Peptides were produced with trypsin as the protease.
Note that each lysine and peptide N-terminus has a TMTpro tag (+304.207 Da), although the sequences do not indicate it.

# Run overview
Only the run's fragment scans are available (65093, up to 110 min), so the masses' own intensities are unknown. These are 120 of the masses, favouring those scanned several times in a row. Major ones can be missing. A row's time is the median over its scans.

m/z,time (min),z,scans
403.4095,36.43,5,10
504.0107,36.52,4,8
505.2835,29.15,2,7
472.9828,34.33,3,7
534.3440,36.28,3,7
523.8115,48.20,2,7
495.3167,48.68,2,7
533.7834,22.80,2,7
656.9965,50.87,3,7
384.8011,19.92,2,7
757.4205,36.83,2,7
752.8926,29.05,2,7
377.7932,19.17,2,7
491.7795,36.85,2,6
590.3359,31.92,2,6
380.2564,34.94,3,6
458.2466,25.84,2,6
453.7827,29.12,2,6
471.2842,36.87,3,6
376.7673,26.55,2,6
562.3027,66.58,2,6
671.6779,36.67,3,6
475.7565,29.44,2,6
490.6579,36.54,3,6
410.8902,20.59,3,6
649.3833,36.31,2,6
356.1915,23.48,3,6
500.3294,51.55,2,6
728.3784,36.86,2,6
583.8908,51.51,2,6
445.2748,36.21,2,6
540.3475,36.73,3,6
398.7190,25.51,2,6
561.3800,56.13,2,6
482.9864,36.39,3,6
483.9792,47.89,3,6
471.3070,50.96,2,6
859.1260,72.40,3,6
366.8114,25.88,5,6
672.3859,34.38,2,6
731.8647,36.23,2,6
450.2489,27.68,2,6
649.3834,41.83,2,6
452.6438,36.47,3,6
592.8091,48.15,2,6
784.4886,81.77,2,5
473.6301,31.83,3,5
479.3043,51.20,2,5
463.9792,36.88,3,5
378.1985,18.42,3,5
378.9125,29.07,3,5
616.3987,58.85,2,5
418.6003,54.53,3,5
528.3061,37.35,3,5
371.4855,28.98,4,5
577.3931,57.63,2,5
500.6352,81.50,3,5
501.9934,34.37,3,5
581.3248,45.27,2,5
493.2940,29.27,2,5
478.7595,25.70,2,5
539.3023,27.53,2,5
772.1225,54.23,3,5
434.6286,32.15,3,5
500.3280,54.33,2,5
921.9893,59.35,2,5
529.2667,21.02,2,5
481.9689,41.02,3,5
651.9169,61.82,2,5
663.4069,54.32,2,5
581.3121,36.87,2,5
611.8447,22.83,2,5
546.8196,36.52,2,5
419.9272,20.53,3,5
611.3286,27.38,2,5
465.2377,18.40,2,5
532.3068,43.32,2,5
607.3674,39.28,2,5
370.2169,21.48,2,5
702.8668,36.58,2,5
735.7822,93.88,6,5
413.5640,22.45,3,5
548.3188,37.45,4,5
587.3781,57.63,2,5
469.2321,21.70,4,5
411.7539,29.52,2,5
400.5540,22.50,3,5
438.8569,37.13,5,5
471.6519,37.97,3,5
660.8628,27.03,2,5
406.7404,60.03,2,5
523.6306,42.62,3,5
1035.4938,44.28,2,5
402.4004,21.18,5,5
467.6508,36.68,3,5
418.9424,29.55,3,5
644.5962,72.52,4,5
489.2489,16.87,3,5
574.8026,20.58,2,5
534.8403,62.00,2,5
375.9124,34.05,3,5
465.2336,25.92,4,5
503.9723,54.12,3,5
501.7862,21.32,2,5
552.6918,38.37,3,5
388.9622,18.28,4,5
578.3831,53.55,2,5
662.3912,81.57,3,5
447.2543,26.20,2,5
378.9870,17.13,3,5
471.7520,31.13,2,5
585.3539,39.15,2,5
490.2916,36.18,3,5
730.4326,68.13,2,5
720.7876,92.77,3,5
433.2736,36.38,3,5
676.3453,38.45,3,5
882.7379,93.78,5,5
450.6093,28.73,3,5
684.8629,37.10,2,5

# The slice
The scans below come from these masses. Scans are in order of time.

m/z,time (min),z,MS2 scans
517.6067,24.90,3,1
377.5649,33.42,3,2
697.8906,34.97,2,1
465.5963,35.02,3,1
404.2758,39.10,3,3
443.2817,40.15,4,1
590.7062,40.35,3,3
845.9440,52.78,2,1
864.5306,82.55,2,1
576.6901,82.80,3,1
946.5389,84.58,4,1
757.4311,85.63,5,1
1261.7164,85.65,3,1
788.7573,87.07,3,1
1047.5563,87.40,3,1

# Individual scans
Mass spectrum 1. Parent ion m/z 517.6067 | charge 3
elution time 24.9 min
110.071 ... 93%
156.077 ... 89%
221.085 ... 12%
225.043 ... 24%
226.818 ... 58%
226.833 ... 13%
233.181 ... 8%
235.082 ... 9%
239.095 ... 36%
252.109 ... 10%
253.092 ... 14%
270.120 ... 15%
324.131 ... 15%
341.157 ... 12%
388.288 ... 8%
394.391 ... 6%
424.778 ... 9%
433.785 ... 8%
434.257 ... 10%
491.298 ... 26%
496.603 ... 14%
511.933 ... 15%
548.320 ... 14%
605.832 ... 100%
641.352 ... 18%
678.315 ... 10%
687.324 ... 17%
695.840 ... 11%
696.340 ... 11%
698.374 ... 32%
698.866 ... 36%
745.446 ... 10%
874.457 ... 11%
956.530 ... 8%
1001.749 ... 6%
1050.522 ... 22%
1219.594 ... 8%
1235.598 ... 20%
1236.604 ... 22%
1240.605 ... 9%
Proposed peptide: EKDNDANH (prob. 0.99)
Peak labels: 156.08 = y1, 270.12 = y2, 341.16 = y3, 434.26 = b1, 433.79 = b2++, 491.30 = b3++, 548.32 = b4++, 605.83 = b5++, 641.35 = b6++, 698.37 = b7++, 252.11 = y2-H2O, 253.09 = y2-NH3, 324.13 = y3-NH3, 424.78 = b2-H2O++, 511.93 = precursor-NH3+++, 110.07 = immonium H

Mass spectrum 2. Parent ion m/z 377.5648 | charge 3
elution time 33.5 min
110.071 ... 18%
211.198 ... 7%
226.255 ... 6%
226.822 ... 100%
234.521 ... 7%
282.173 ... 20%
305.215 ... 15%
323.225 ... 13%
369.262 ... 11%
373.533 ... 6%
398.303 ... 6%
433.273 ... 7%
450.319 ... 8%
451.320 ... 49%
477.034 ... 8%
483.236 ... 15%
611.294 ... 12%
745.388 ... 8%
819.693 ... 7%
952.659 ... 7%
Proposed peptide: unassigned

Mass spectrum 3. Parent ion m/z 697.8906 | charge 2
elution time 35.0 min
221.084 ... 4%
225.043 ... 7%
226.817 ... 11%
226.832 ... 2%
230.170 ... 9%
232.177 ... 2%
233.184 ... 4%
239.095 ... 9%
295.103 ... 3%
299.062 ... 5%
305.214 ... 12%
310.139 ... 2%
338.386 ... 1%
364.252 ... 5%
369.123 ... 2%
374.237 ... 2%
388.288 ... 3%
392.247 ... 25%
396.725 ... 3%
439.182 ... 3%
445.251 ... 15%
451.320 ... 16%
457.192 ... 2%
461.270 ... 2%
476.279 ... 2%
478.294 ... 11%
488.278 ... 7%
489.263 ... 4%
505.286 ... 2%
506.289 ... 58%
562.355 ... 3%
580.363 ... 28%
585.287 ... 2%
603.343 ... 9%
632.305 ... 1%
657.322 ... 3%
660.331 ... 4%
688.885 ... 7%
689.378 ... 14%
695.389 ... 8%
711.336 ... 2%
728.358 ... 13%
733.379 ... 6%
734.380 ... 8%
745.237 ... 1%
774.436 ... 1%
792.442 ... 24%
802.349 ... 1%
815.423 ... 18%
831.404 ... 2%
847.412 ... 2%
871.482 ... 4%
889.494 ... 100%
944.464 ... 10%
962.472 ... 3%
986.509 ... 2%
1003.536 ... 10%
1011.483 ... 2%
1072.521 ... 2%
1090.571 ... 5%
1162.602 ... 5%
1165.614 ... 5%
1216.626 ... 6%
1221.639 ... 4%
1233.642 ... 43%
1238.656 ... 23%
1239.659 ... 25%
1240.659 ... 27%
Proposed peptide: SNPPDEK (prob. 0.99)
Peak labels: 451.32 = y1, 580.36 = y2, 695.39 = y3, 792.44 = y4, 396.73 = y4++, 889.49 = y5, 445.25 = y5++, 1003.54 = y6, 392.25 = b1, 506.29 = b2, 603.34 = b3, 815.42 = b5, 944.46 = b6, 562.36 = y2-H2O, 774.44 = y4-H2O, 871.48 = y5-H2O, 986.51 = y6-NH3, 488.28 = b2-H2O, 489.26 = b2-NH3, 364.25 = a1, 478.29 = a2, 688.89 = precursor-H2O++, 689.38 = precursor-NH3++, 310.14 = int(PPD), 439.18 = int(PPDE), 305.21 = intact tag

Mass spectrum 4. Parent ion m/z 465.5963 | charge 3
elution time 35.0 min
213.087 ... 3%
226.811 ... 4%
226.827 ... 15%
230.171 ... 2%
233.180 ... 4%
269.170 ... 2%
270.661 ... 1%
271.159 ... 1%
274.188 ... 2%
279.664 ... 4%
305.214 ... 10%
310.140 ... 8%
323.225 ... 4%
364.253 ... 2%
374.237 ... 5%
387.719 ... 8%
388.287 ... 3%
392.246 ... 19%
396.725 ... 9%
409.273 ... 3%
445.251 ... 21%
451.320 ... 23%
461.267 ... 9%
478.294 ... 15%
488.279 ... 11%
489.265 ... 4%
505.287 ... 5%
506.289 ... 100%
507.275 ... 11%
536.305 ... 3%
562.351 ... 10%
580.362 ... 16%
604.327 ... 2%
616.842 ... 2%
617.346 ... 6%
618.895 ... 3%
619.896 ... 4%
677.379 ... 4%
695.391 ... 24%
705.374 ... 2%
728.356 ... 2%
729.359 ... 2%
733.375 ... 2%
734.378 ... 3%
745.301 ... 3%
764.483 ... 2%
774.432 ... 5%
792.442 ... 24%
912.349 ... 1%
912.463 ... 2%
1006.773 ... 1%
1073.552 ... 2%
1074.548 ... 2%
Same neutral mass as scan 3, in a different charge state and at about the same time. Recurring here: scan 3's b1, b2, y1, y2, y3, y4, y4++ and y5++.
Proposed peptide: SNPPDEK (prob. 0.99)
Peak labels: 451.32 = y1, 580.36 = y2, 695.39 = y3, 792.44 = y4, 396.73 = y4++, 445.25 = y5++, 392.25 = b1, 506.29 = b2, 562.35 = y2-H2O, 677.38 = y3-H2O, 774.43 = y4-H2O, 387.72 = y4-H2O++, 488.28 = b2-H2O, 489.27 = b2-NH3, 364.25 = a1, 478.29 = a2, 213.09 = int(PD), 310.14 = int(PPD), 305.21 = intact tag

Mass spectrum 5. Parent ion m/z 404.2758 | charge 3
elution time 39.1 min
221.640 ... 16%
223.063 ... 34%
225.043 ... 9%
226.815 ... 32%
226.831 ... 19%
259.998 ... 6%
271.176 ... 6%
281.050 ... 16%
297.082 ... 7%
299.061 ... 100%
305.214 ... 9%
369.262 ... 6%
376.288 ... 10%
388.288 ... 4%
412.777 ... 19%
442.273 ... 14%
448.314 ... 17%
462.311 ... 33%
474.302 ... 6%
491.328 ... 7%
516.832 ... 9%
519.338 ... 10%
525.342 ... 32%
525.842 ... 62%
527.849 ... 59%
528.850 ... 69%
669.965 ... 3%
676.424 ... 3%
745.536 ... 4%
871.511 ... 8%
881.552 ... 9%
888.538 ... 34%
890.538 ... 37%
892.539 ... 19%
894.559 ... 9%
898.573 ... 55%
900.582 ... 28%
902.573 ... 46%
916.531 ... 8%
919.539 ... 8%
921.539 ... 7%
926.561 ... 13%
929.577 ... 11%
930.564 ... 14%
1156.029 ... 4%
Proposed peptide: unidentified

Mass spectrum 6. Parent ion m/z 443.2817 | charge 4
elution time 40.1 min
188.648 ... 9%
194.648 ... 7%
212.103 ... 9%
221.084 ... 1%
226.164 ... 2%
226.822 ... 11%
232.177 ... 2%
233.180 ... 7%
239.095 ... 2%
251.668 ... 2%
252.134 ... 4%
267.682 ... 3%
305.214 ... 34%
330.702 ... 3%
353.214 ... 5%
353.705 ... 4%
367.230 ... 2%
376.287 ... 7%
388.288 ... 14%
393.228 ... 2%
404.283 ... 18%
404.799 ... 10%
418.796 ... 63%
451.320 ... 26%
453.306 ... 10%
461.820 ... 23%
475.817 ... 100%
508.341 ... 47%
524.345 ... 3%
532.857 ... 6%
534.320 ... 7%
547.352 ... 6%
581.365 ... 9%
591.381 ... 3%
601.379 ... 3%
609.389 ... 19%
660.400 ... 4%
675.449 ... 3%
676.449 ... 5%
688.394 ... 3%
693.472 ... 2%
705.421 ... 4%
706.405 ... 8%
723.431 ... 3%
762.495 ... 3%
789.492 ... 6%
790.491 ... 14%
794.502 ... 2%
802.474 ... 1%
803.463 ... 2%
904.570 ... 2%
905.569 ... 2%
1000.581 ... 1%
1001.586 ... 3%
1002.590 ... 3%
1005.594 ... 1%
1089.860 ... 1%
Proposed peptide: VKNPNTGK (prob. 0.99)
Peak labels: 451.32 = y1, 226.16 = y1++, 508.34 = y2, 609.39 = y3, 723.43 = y4, 404.28 = b1, 418.80 = b2++, 475.82 = b3++, 524.35 = b4++, 581.37 = b5++, 660.40 = b7++, 591.38 = y3-H2O, 705.42 = y4-H2O, 706.41 = y4-NH3, 353.21 = y4-H2O++, 353.71 = y4-NH3++, 802.47 = y5-H2O, 803.46 = y5-NH3, 376.29 = a1, 212.10 = int(NP), 547.35 = int(KN), 305.21 = intact tag

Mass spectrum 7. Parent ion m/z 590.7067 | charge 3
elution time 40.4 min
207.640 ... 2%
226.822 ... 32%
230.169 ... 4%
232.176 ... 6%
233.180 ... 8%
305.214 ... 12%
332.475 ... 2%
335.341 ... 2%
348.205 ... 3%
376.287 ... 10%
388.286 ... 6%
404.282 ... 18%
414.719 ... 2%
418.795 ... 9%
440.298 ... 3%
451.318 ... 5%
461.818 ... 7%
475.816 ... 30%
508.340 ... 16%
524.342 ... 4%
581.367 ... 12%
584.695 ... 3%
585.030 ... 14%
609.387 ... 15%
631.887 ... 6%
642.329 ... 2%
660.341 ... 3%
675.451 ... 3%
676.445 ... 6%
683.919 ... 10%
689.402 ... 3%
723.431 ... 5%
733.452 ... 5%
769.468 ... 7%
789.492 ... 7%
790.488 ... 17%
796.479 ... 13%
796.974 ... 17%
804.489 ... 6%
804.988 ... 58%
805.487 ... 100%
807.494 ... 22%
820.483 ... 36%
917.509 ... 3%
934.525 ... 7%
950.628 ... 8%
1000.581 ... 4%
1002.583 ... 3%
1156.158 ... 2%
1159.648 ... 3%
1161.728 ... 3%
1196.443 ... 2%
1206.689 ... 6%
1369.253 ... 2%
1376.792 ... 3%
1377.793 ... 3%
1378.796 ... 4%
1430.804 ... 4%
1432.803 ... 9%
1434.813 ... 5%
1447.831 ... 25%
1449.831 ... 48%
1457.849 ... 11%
The same neutral mass as scan 6, at another charge and at about the same time. The peaks in common include scan 6's b2++, b3++, b4++, b5++, y1, y2, y3 and y4.
Proposed peptide: VKNPNTGK (prob. 0.99)
Peak labels: 451.32 = y1, 508.34 = y2, 609.39 = y3, 723.43 = y4, 820.48 = y5, 934.53 = y6, 683.92 = y7++, 404.28 = b1, 418.80 = b2++, 950.63 = b3, 475.82 = b3++, 524.34 = b4++, 1161.73 = b5, 581.37 = b5++, 631.89 = b6++, 376.29 = a1, 584.70 = precursor-H2O+++, 585.03 = precursor-NH3+++, 305.21 = intact tag

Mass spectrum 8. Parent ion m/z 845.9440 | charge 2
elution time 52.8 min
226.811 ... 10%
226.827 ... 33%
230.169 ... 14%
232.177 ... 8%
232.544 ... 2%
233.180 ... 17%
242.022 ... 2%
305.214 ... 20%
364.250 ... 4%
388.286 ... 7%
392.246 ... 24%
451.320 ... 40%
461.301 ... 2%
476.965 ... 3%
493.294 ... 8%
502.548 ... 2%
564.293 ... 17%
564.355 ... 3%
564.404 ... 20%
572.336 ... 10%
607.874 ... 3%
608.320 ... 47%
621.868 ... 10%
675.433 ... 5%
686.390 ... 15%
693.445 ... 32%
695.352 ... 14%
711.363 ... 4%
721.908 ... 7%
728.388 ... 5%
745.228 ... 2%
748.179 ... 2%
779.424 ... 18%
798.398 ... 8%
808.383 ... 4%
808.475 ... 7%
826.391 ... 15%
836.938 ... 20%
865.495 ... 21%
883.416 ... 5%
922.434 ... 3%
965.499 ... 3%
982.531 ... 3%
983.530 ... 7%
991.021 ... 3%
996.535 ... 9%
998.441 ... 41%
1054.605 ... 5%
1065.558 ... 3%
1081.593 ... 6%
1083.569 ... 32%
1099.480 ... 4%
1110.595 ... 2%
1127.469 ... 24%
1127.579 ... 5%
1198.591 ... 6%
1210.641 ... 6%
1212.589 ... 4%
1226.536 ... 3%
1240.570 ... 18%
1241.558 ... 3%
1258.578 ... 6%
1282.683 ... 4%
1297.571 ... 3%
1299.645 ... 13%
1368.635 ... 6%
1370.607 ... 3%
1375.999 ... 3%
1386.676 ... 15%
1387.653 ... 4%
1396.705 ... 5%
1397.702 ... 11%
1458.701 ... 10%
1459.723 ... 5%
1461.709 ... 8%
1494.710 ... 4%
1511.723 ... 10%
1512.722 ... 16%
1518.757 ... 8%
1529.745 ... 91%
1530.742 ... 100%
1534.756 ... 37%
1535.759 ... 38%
Proposed peptide: STDSMGDELK (prob. 0.99)
Peak labels: 451.32 = y1, 564.40 = y2, 693.45 = y3, 808.48 = y4, 865.50 = y5, 996.54 = y6, 1083.57 = y7, 1198.59 = y8, 1299.65 = y9, 392.25 = b1, 493.29 = b2, 608.32 = b3, 695.35 = b4, 826.39 = b5, 883.42 = b6, 998.44 = b7, 1240.57 = b9, 675.43 = y3-H2O, 1065.56 = y7-H2O, 808.38 = b5-H2O, 364.25 = a1, 798.40 = a5, 836.94 = precursor-H2O++, 305.21 = intact tag

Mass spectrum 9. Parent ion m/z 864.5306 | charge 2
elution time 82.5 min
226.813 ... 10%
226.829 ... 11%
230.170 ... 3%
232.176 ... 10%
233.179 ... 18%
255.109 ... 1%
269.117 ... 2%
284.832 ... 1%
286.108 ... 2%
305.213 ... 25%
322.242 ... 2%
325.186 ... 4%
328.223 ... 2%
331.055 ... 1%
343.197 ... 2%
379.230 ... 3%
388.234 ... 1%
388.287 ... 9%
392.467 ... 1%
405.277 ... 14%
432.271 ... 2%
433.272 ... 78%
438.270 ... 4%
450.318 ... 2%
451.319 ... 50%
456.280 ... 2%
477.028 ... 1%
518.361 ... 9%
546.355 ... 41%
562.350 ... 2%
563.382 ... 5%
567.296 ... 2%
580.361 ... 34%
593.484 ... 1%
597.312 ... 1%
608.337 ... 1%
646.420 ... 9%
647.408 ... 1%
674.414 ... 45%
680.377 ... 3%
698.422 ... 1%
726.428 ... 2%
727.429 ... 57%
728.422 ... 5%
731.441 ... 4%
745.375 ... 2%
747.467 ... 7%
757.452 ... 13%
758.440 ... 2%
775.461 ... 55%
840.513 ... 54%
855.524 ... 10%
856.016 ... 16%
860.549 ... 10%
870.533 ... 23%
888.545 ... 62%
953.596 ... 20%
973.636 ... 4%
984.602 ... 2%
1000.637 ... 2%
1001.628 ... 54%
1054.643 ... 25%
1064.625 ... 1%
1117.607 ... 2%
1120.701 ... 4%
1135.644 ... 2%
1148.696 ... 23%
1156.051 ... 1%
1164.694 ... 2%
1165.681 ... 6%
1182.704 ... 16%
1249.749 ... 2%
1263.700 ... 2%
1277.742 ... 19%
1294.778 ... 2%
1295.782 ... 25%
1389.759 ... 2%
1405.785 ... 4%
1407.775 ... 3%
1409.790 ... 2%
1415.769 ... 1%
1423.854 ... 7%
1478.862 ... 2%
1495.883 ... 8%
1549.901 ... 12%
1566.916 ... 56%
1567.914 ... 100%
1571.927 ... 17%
Proposed peptide: QLQTILFEK (prob. 0.99)
Peak labels: 451.32 = y1, 580.36 = y2, 727.43 = y3, 840.51 = y4, 953.60 = y5, 1054.64 = y6, 1182.70 = y7, 1295.78 = y8, 433.27 = b1, 546.36 = b2, 674.41 = b3, 775.46 = b4, 888.55 = b5, 1001.63 = b6, 1148.70 = b7, 1277.74 = b8, 562.35 = y2-H2O, 1164.69 = y7-H2O, 1165.68 = y7-NH3, 757.45 = b4-H2O, 758.44 = b4-NH3, 870.53 = b5-H2O, 984.60 = b6-NH3, 405.28 = a1, 518.36 = a2, 646.42 = a3, 747.47 = a4, 860.55 = a5, 973.64 = a6, 1120.70 = a7, 1249.75 = a8, 855.52 = precursor-H2O++, 856.02 = precursor-NH3++, 325.19 = int(LQT-H2O), 328.22 = int(TIL), 343.20 = int(LQT), 456.28 = int(LQTI), 305.21 = intact tag

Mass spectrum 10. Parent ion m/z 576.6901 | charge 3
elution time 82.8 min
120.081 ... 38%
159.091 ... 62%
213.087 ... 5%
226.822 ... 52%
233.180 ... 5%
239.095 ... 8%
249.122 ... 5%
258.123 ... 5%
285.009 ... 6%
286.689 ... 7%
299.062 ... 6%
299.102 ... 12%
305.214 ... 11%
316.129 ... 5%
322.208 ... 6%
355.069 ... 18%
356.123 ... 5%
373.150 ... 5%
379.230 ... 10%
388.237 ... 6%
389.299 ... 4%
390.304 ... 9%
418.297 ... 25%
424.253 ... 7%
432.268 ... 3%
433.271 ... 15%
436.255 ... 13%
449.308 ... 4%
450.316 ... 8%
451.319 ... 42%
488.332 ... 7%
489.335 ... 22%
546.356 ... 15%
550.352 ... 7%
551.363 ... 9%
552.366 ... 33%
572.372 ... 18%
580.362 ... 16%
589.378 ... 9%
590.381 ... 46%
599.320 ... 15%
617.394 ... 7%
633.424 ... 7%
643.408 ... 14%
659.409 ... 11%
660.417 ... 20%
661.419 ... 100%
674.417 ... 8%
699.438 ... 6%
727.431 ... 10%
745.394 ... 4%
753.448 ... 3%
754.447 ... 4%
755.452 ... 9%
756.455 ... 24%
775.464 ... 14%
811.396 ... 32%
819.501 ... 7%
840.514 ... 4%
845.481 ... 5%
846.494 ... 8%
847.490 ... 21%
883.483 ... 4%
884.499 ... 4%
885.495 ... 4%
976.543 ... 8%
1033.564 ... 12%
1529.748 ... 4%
The same neutral mass as scan 9, at another charge and at about the same time. Recurring here: that scan's b1, b2, b3, b4, y1, y2, y3 and y4.
Proposed peptide: QLQTILFEK (prob. 0.99)
Peak labels: 451.32 = y1, 580.36 = y2, 727.43 = y3, 840.51 = y4, 433.27 = b1, 546.36 = b2, 674.42 = b3, 775.46 = b4, 120.08 = immonium F, 305.21 = intact tag

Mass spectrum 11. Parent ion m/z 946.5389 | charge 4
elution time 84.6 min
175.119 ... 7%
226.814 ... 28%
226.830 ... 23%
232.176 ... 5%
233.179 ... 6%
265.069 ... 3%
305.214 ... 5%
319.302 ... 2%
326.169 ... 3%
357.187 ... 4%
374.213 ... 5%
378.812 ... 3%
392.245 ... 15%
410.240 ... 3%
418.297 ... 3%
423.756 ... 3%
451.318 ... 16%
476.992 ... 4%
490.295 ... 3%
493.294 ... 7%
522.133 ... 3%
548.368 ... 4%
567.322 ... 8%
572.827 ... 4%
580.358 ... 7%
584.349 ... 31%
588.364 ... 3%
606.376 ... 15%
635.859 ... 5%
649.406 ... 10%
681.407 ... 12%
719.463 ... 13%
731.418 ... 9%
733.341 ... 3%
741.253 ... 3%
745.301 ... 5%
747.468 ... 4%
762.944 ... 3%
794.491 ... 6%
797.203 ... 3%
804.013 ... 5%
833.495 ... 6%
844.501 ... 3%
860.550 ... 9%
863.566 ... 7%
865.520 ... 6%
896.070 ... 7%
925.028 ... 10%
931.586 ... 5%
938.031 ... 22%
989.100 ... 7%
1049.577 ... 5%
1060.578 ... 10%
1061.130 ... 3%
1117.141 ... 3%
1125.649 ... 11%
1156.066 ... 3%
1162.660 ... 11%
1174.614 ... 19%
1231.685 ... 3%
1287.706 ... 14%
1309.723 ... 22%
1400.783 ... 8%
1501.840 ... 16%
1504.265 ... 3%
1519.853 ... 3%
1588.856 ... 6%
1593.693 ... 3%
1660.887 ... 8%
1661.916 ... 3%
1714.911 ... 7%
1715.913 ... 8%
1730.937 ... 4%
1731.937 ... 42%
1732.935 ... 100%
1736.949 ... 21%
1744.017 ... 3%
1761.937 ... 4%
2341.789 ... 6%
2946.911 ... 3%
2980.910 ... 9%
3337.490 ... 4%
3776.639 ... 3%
Proposed peptide: YGLNIKPVILAADGSEPDLSQQALTEK (prob. 0.99)
Peak labels: 451.32 = y1, 580.36 = y2, 681.41 = y3, 794.49 = y4, 649.41 = b6++, 747.47 = b8++, 804.01 = b9++, 860.55 = b10++, 896.07 = b11++, 931.59 = b12++, 989.10 = b13++, 1061.13 = b15++, 1125.65 = b16++, 1231.69 = b18++, 1117.14 = b16-NH3++, 326.17 = int(PDL), 305.21 = intact tag

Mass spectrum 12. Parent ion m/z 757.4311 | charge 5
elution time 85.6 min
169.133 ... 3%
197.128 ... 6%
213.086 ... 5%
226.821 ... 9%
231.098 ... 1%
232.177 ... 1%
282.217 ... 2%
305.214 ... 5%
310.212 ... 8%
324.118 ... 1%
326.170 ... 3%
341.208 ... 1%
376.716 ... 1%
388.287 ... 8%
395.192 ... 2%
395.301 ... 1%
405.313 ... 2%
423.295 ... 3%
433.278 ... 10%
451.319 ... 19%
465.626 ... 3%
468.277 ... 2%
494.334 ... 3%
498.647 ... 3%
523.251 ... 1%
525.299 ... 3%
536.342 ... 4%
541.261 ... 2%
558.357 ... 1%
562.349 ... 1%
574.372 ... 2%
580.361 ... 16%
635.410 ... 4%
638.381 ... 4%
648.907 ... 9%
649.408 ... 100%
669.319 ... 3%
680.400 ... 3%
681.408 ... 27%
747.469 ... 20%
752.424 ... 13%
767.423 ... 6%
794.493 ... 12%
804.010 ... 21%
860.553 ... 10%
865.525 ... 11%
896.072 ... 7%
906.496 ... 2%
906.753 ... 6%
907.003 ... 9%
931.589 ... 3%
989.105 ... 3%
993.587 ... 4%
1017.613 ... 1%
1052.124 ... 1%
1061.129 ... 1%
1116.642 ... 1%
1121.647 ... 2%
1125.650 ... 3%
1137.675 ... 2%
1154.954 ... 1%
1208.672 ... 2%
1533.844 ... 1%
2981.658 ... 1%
Same neutral mass as scan 11, in a different charge state. The peaks in common include that scan's b12++, b13++, b15++, b16++, y1, y2, y3 and y4.
Proposed peptide: YGLNIKPVILAADGSEPDLSQQALTEK (prob. 0.99)
Peak labels: 451.32 = y1, 580.36 = y2, 681.41 = y3, 341.21 = y3++, 794.49 = y4, 993.59 = y6, 1121.65 = y7, 1208.67 = y8, 1533.84 = y11, 767.42 = y11++, 468.28 = b1, 525.30 = b2, 638.38 = b3, 752.42 = b4, 649.41 = b6++, 747.47 = b8++, 804.01 = b9++, 860.55 = b10++, 896.07 = b11++, 931.59 = b12++, 989.11 = b13++, 1017.61 = b14++, 1061.13 = b15++, 1125.65 = b16++, 562.35 = y2-H2O, 1052.12 = b15-H2O++, 1116.64 = b16-H2O++, 169.13 = int(PV-CO), 197.13 = int(PV), 213.09 = int(PD), 231.10 = int(TE), 310.21 = int(PVI), 326.17 = int(PDL), 423.30 = int(PVIL), 494.33 = int(PVILA), 541.26 = int(PDLSQ), 669.32 = int(PDLSQQ), 305.21 = intact tag

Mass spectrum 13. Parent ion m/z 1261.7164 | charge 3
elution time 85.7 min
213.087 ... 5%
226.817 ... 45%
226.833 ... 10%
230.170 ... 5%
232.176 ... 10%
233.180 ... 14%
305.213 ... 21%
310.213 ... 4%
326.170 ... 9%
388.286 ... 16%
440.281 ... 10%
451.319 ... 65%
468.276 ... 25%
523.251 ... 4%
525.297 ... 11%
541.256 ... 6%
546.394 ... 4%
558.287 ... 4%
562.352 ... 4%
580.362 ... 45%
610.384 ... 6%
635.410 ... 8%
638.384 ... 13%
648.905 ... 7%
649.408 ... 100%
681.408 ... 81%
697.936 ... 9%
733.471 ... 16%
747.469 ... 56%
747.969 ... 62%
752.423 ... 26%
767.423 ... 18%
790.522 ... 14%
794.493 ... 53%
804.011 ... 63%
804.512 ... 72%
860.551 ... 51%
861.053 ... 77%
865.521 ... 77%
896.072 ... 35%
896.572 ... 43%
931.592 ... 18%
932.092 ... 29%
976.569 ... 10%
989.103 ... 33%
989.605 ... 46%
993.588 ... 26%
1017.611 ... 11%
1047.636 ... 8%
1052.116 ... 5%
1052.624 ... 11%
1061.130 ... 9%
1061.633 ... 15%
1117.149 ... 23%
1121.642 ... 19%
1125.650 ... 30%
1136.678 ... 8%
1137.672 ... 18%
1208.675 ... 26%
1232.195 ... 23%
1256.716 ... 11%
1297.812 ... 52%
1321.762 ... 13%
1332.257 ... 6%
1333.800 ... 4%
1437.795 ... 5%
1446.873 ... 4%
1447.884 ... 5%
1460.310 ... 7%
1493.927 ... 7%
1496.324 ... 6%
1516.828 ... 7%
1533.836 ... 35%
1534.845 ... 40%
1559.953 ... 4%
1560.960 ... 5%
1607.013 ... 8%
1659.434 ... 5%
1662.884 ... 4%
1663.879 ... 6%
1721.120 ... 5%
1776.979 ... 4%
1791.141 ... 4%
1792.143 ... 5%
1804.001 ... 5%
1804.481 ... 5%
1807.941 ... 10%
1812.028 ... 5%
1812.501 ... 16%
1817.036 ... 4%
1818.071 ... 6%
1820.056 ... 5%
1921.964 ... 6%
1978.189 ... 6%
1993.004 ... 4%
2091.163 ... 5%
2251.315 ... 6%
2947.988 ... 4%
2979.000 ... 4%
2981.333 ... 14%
The same neutral mass as scan 11, at another charge. Shared peaks include that scan's b12++, b13++, b15++, b16++, y1, y2, y3 and y4.
Proposed peptide: YGLNIKPVILAADGSEPDLSQQALTEK (prob. 0.99)
Peak labels: 451.32 = y1, 580.36 = y2, 681.41 = y3, 794.49 = y4, 993.59 = y6, 1121.64 = y7, 1208.68 = y8, 1321.76 = y9, 1533.84 = y11, 767.42 = y11++, 1662.88 = y12, 1921.96 = y15, 1993.00 = y16, 468.28 = b1, 525.30 = b2, 638.38 = b3, 752.42 = b4, 1297.81 = b6, 649.41 = b6++, 697.94 = b7++, 1493.93 = b8, 747.47 = b8++, 1607.01 = b9, 804.01 = b9++, 860.55 = b10++, 1791.14 = b11, 896.07 = b11++, 931.59 = b12++, 989.10 = b13++, 1017.61 = b14++, 1061.13 = b15++, 1125.65 = b16++, 562.35 = y2-H2O, 976.57 = y6-NH3, 1052.12 = b15-H2O++, 1052.62 = b15-NH3++, 440.28 = a1, 610.38 = a3, 213.09 = int(PD), 310.21 = int(PVI), 326.17 = int(PDL), 546.39 = int(IK), 305.21 = intact tag, 747.97 = b8++ isotope, 804.51 = b9++ isotope, 861.05 = b10++ isotope, 896.57 = b11++ isotope, 932.09 = b12++ isotope, 989.61 = b13++ isotope, 1061.63 = b15++ isotope, 1534.85 = y11 isotope, 1663.88 = y12 isotope, 1792.14 = b11 isotope

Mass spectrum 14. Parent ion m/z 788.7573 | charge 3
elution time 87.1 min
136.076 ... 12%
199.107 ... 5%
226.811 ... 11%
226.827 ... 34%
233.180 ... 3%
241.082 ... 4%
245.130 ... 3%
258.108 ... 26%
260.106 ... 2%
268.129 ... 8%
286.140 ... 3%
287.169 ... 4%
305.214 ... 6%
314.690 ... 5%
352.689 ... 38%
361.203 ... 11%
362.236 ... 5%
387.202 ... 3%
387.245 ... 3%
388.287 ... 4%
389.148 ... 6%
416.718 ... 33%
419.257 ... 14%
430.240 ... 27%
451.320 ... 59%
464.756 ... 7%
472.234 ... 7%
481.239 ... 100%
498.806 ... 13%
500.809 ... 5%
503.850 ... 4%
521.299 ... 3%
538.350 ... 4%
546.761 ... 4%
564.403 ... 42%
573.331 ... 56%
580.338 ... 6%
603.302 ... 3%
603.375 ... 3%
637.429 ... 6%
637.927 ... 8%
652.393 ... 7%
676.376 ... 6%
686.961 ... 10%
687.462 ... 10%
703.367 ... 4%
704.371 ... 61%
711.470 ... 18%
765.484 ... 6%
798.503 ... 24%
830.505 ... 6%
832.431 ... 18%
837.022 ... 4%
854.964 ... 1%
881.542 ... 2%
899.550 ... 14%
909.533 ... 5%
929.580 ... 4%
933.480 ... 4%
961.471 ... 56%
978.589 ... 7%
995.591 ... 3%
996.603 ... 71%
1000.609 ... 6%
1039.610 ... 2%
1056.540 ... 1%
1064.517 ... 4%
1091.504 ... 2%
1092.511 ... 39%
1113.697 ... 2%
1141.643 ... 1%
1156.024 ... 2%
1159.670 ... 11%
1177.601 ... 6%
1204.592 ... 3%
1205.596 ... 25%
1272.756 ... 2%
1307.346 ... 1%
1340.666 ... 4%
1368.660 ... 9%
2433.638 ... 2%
Proposed peptide: GGPGMQEMLYPTSFLK (prob. 0.99)
Peak labels: 451.32 = y1, 564.40 = y2, 711.47 = y3, 798.50 = y4, 899.55 = y5, 996.60 = y6, 498.81 = y6++, 1159.67 = y7, 580.34 = y7++, 1272.76 = y8, 362.24 = b1, 419.26 = b2, 573.33 = b4, 704.37 = b5, 832.43 = b6, 961.47 = b7, 1092.51 = b8, 1205.60 = b9, 1368.66 = b10, 881.54 = y5-H2O, 978.59 = y6-H2O, 676.38 = a5, 933.48 = a7, 1064.52 = a8, 1177.60 = a9, 1340.67 = a10, 199.11 = int(PT), 245.13 = int(ML), 258.11 = int(QE), 260.11 = int(MQ), 268.13 = int(PTS-H2O), 286.14 = int(PTS), 389.15 = int(MQE), 136.08 = immonium Y, 305.21 = intact tag

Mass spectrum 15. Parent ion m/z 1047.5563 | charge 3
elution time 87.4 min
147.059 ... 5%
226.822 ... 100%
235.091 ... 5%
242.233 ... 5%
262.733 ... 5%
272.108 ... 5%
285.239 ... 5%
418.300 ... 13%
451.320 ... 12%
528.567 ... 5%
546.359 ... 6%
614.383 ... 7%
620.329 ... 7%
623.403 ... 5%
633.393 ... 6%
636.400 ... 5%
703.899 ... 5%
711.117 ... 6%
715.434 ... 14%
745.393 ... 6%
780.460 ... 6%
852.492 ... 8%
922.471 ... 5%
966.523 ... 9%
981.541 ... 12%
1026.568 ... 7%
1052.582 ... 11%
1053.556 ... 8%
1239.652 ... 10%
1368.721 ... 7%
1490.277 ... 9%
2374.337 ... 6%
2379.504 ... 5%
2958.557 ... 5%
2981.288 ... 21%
Proposed peptide: IQSFADSVSFGYQAGLLAEHTYK (prob. 0.99)
Peak labels: 451.32 = y1, 614.38 = y2, 715.43 = y3, 852.49 = y4, 981.54 = y5, 1052.58 = y6, 703.90 = y10++, 418.30 = b1, 546.36 = b2, 633.39 = b3, 780.46 = b4, 966.52 = b6, 1053.56 = b7, 1239.65 = b9, 1368.72 = b10-H2O

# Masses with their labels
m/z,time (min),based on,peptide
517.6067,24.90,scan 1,EKDNDANH
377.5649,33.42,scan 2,no label
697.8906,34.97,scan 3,SNPPDEK
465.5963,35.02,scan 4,SNPPDEK
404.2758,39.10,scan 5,no label
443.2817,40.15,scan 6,VKNPNTGK
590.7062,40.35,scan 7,VKNPNTGK
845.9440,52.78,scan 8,STDSMGDELK
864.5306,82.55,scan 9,QLQTILFEK
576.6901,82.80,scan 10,QLQTILFEK
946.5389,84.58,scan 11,YGLNIKPVILAADGSEPDLSQQALTEK
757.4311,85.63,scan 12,YGLNIKPVILAADGSEPDLSQQALTEK
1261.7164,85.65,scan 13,YGLNIKPVILAADGSEPDLSQQALTEK
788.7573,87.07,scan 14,GGPGMQEMLYPTSFLK
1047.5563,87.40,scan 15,IQSFADSVSFGYQAGLLAEHTYK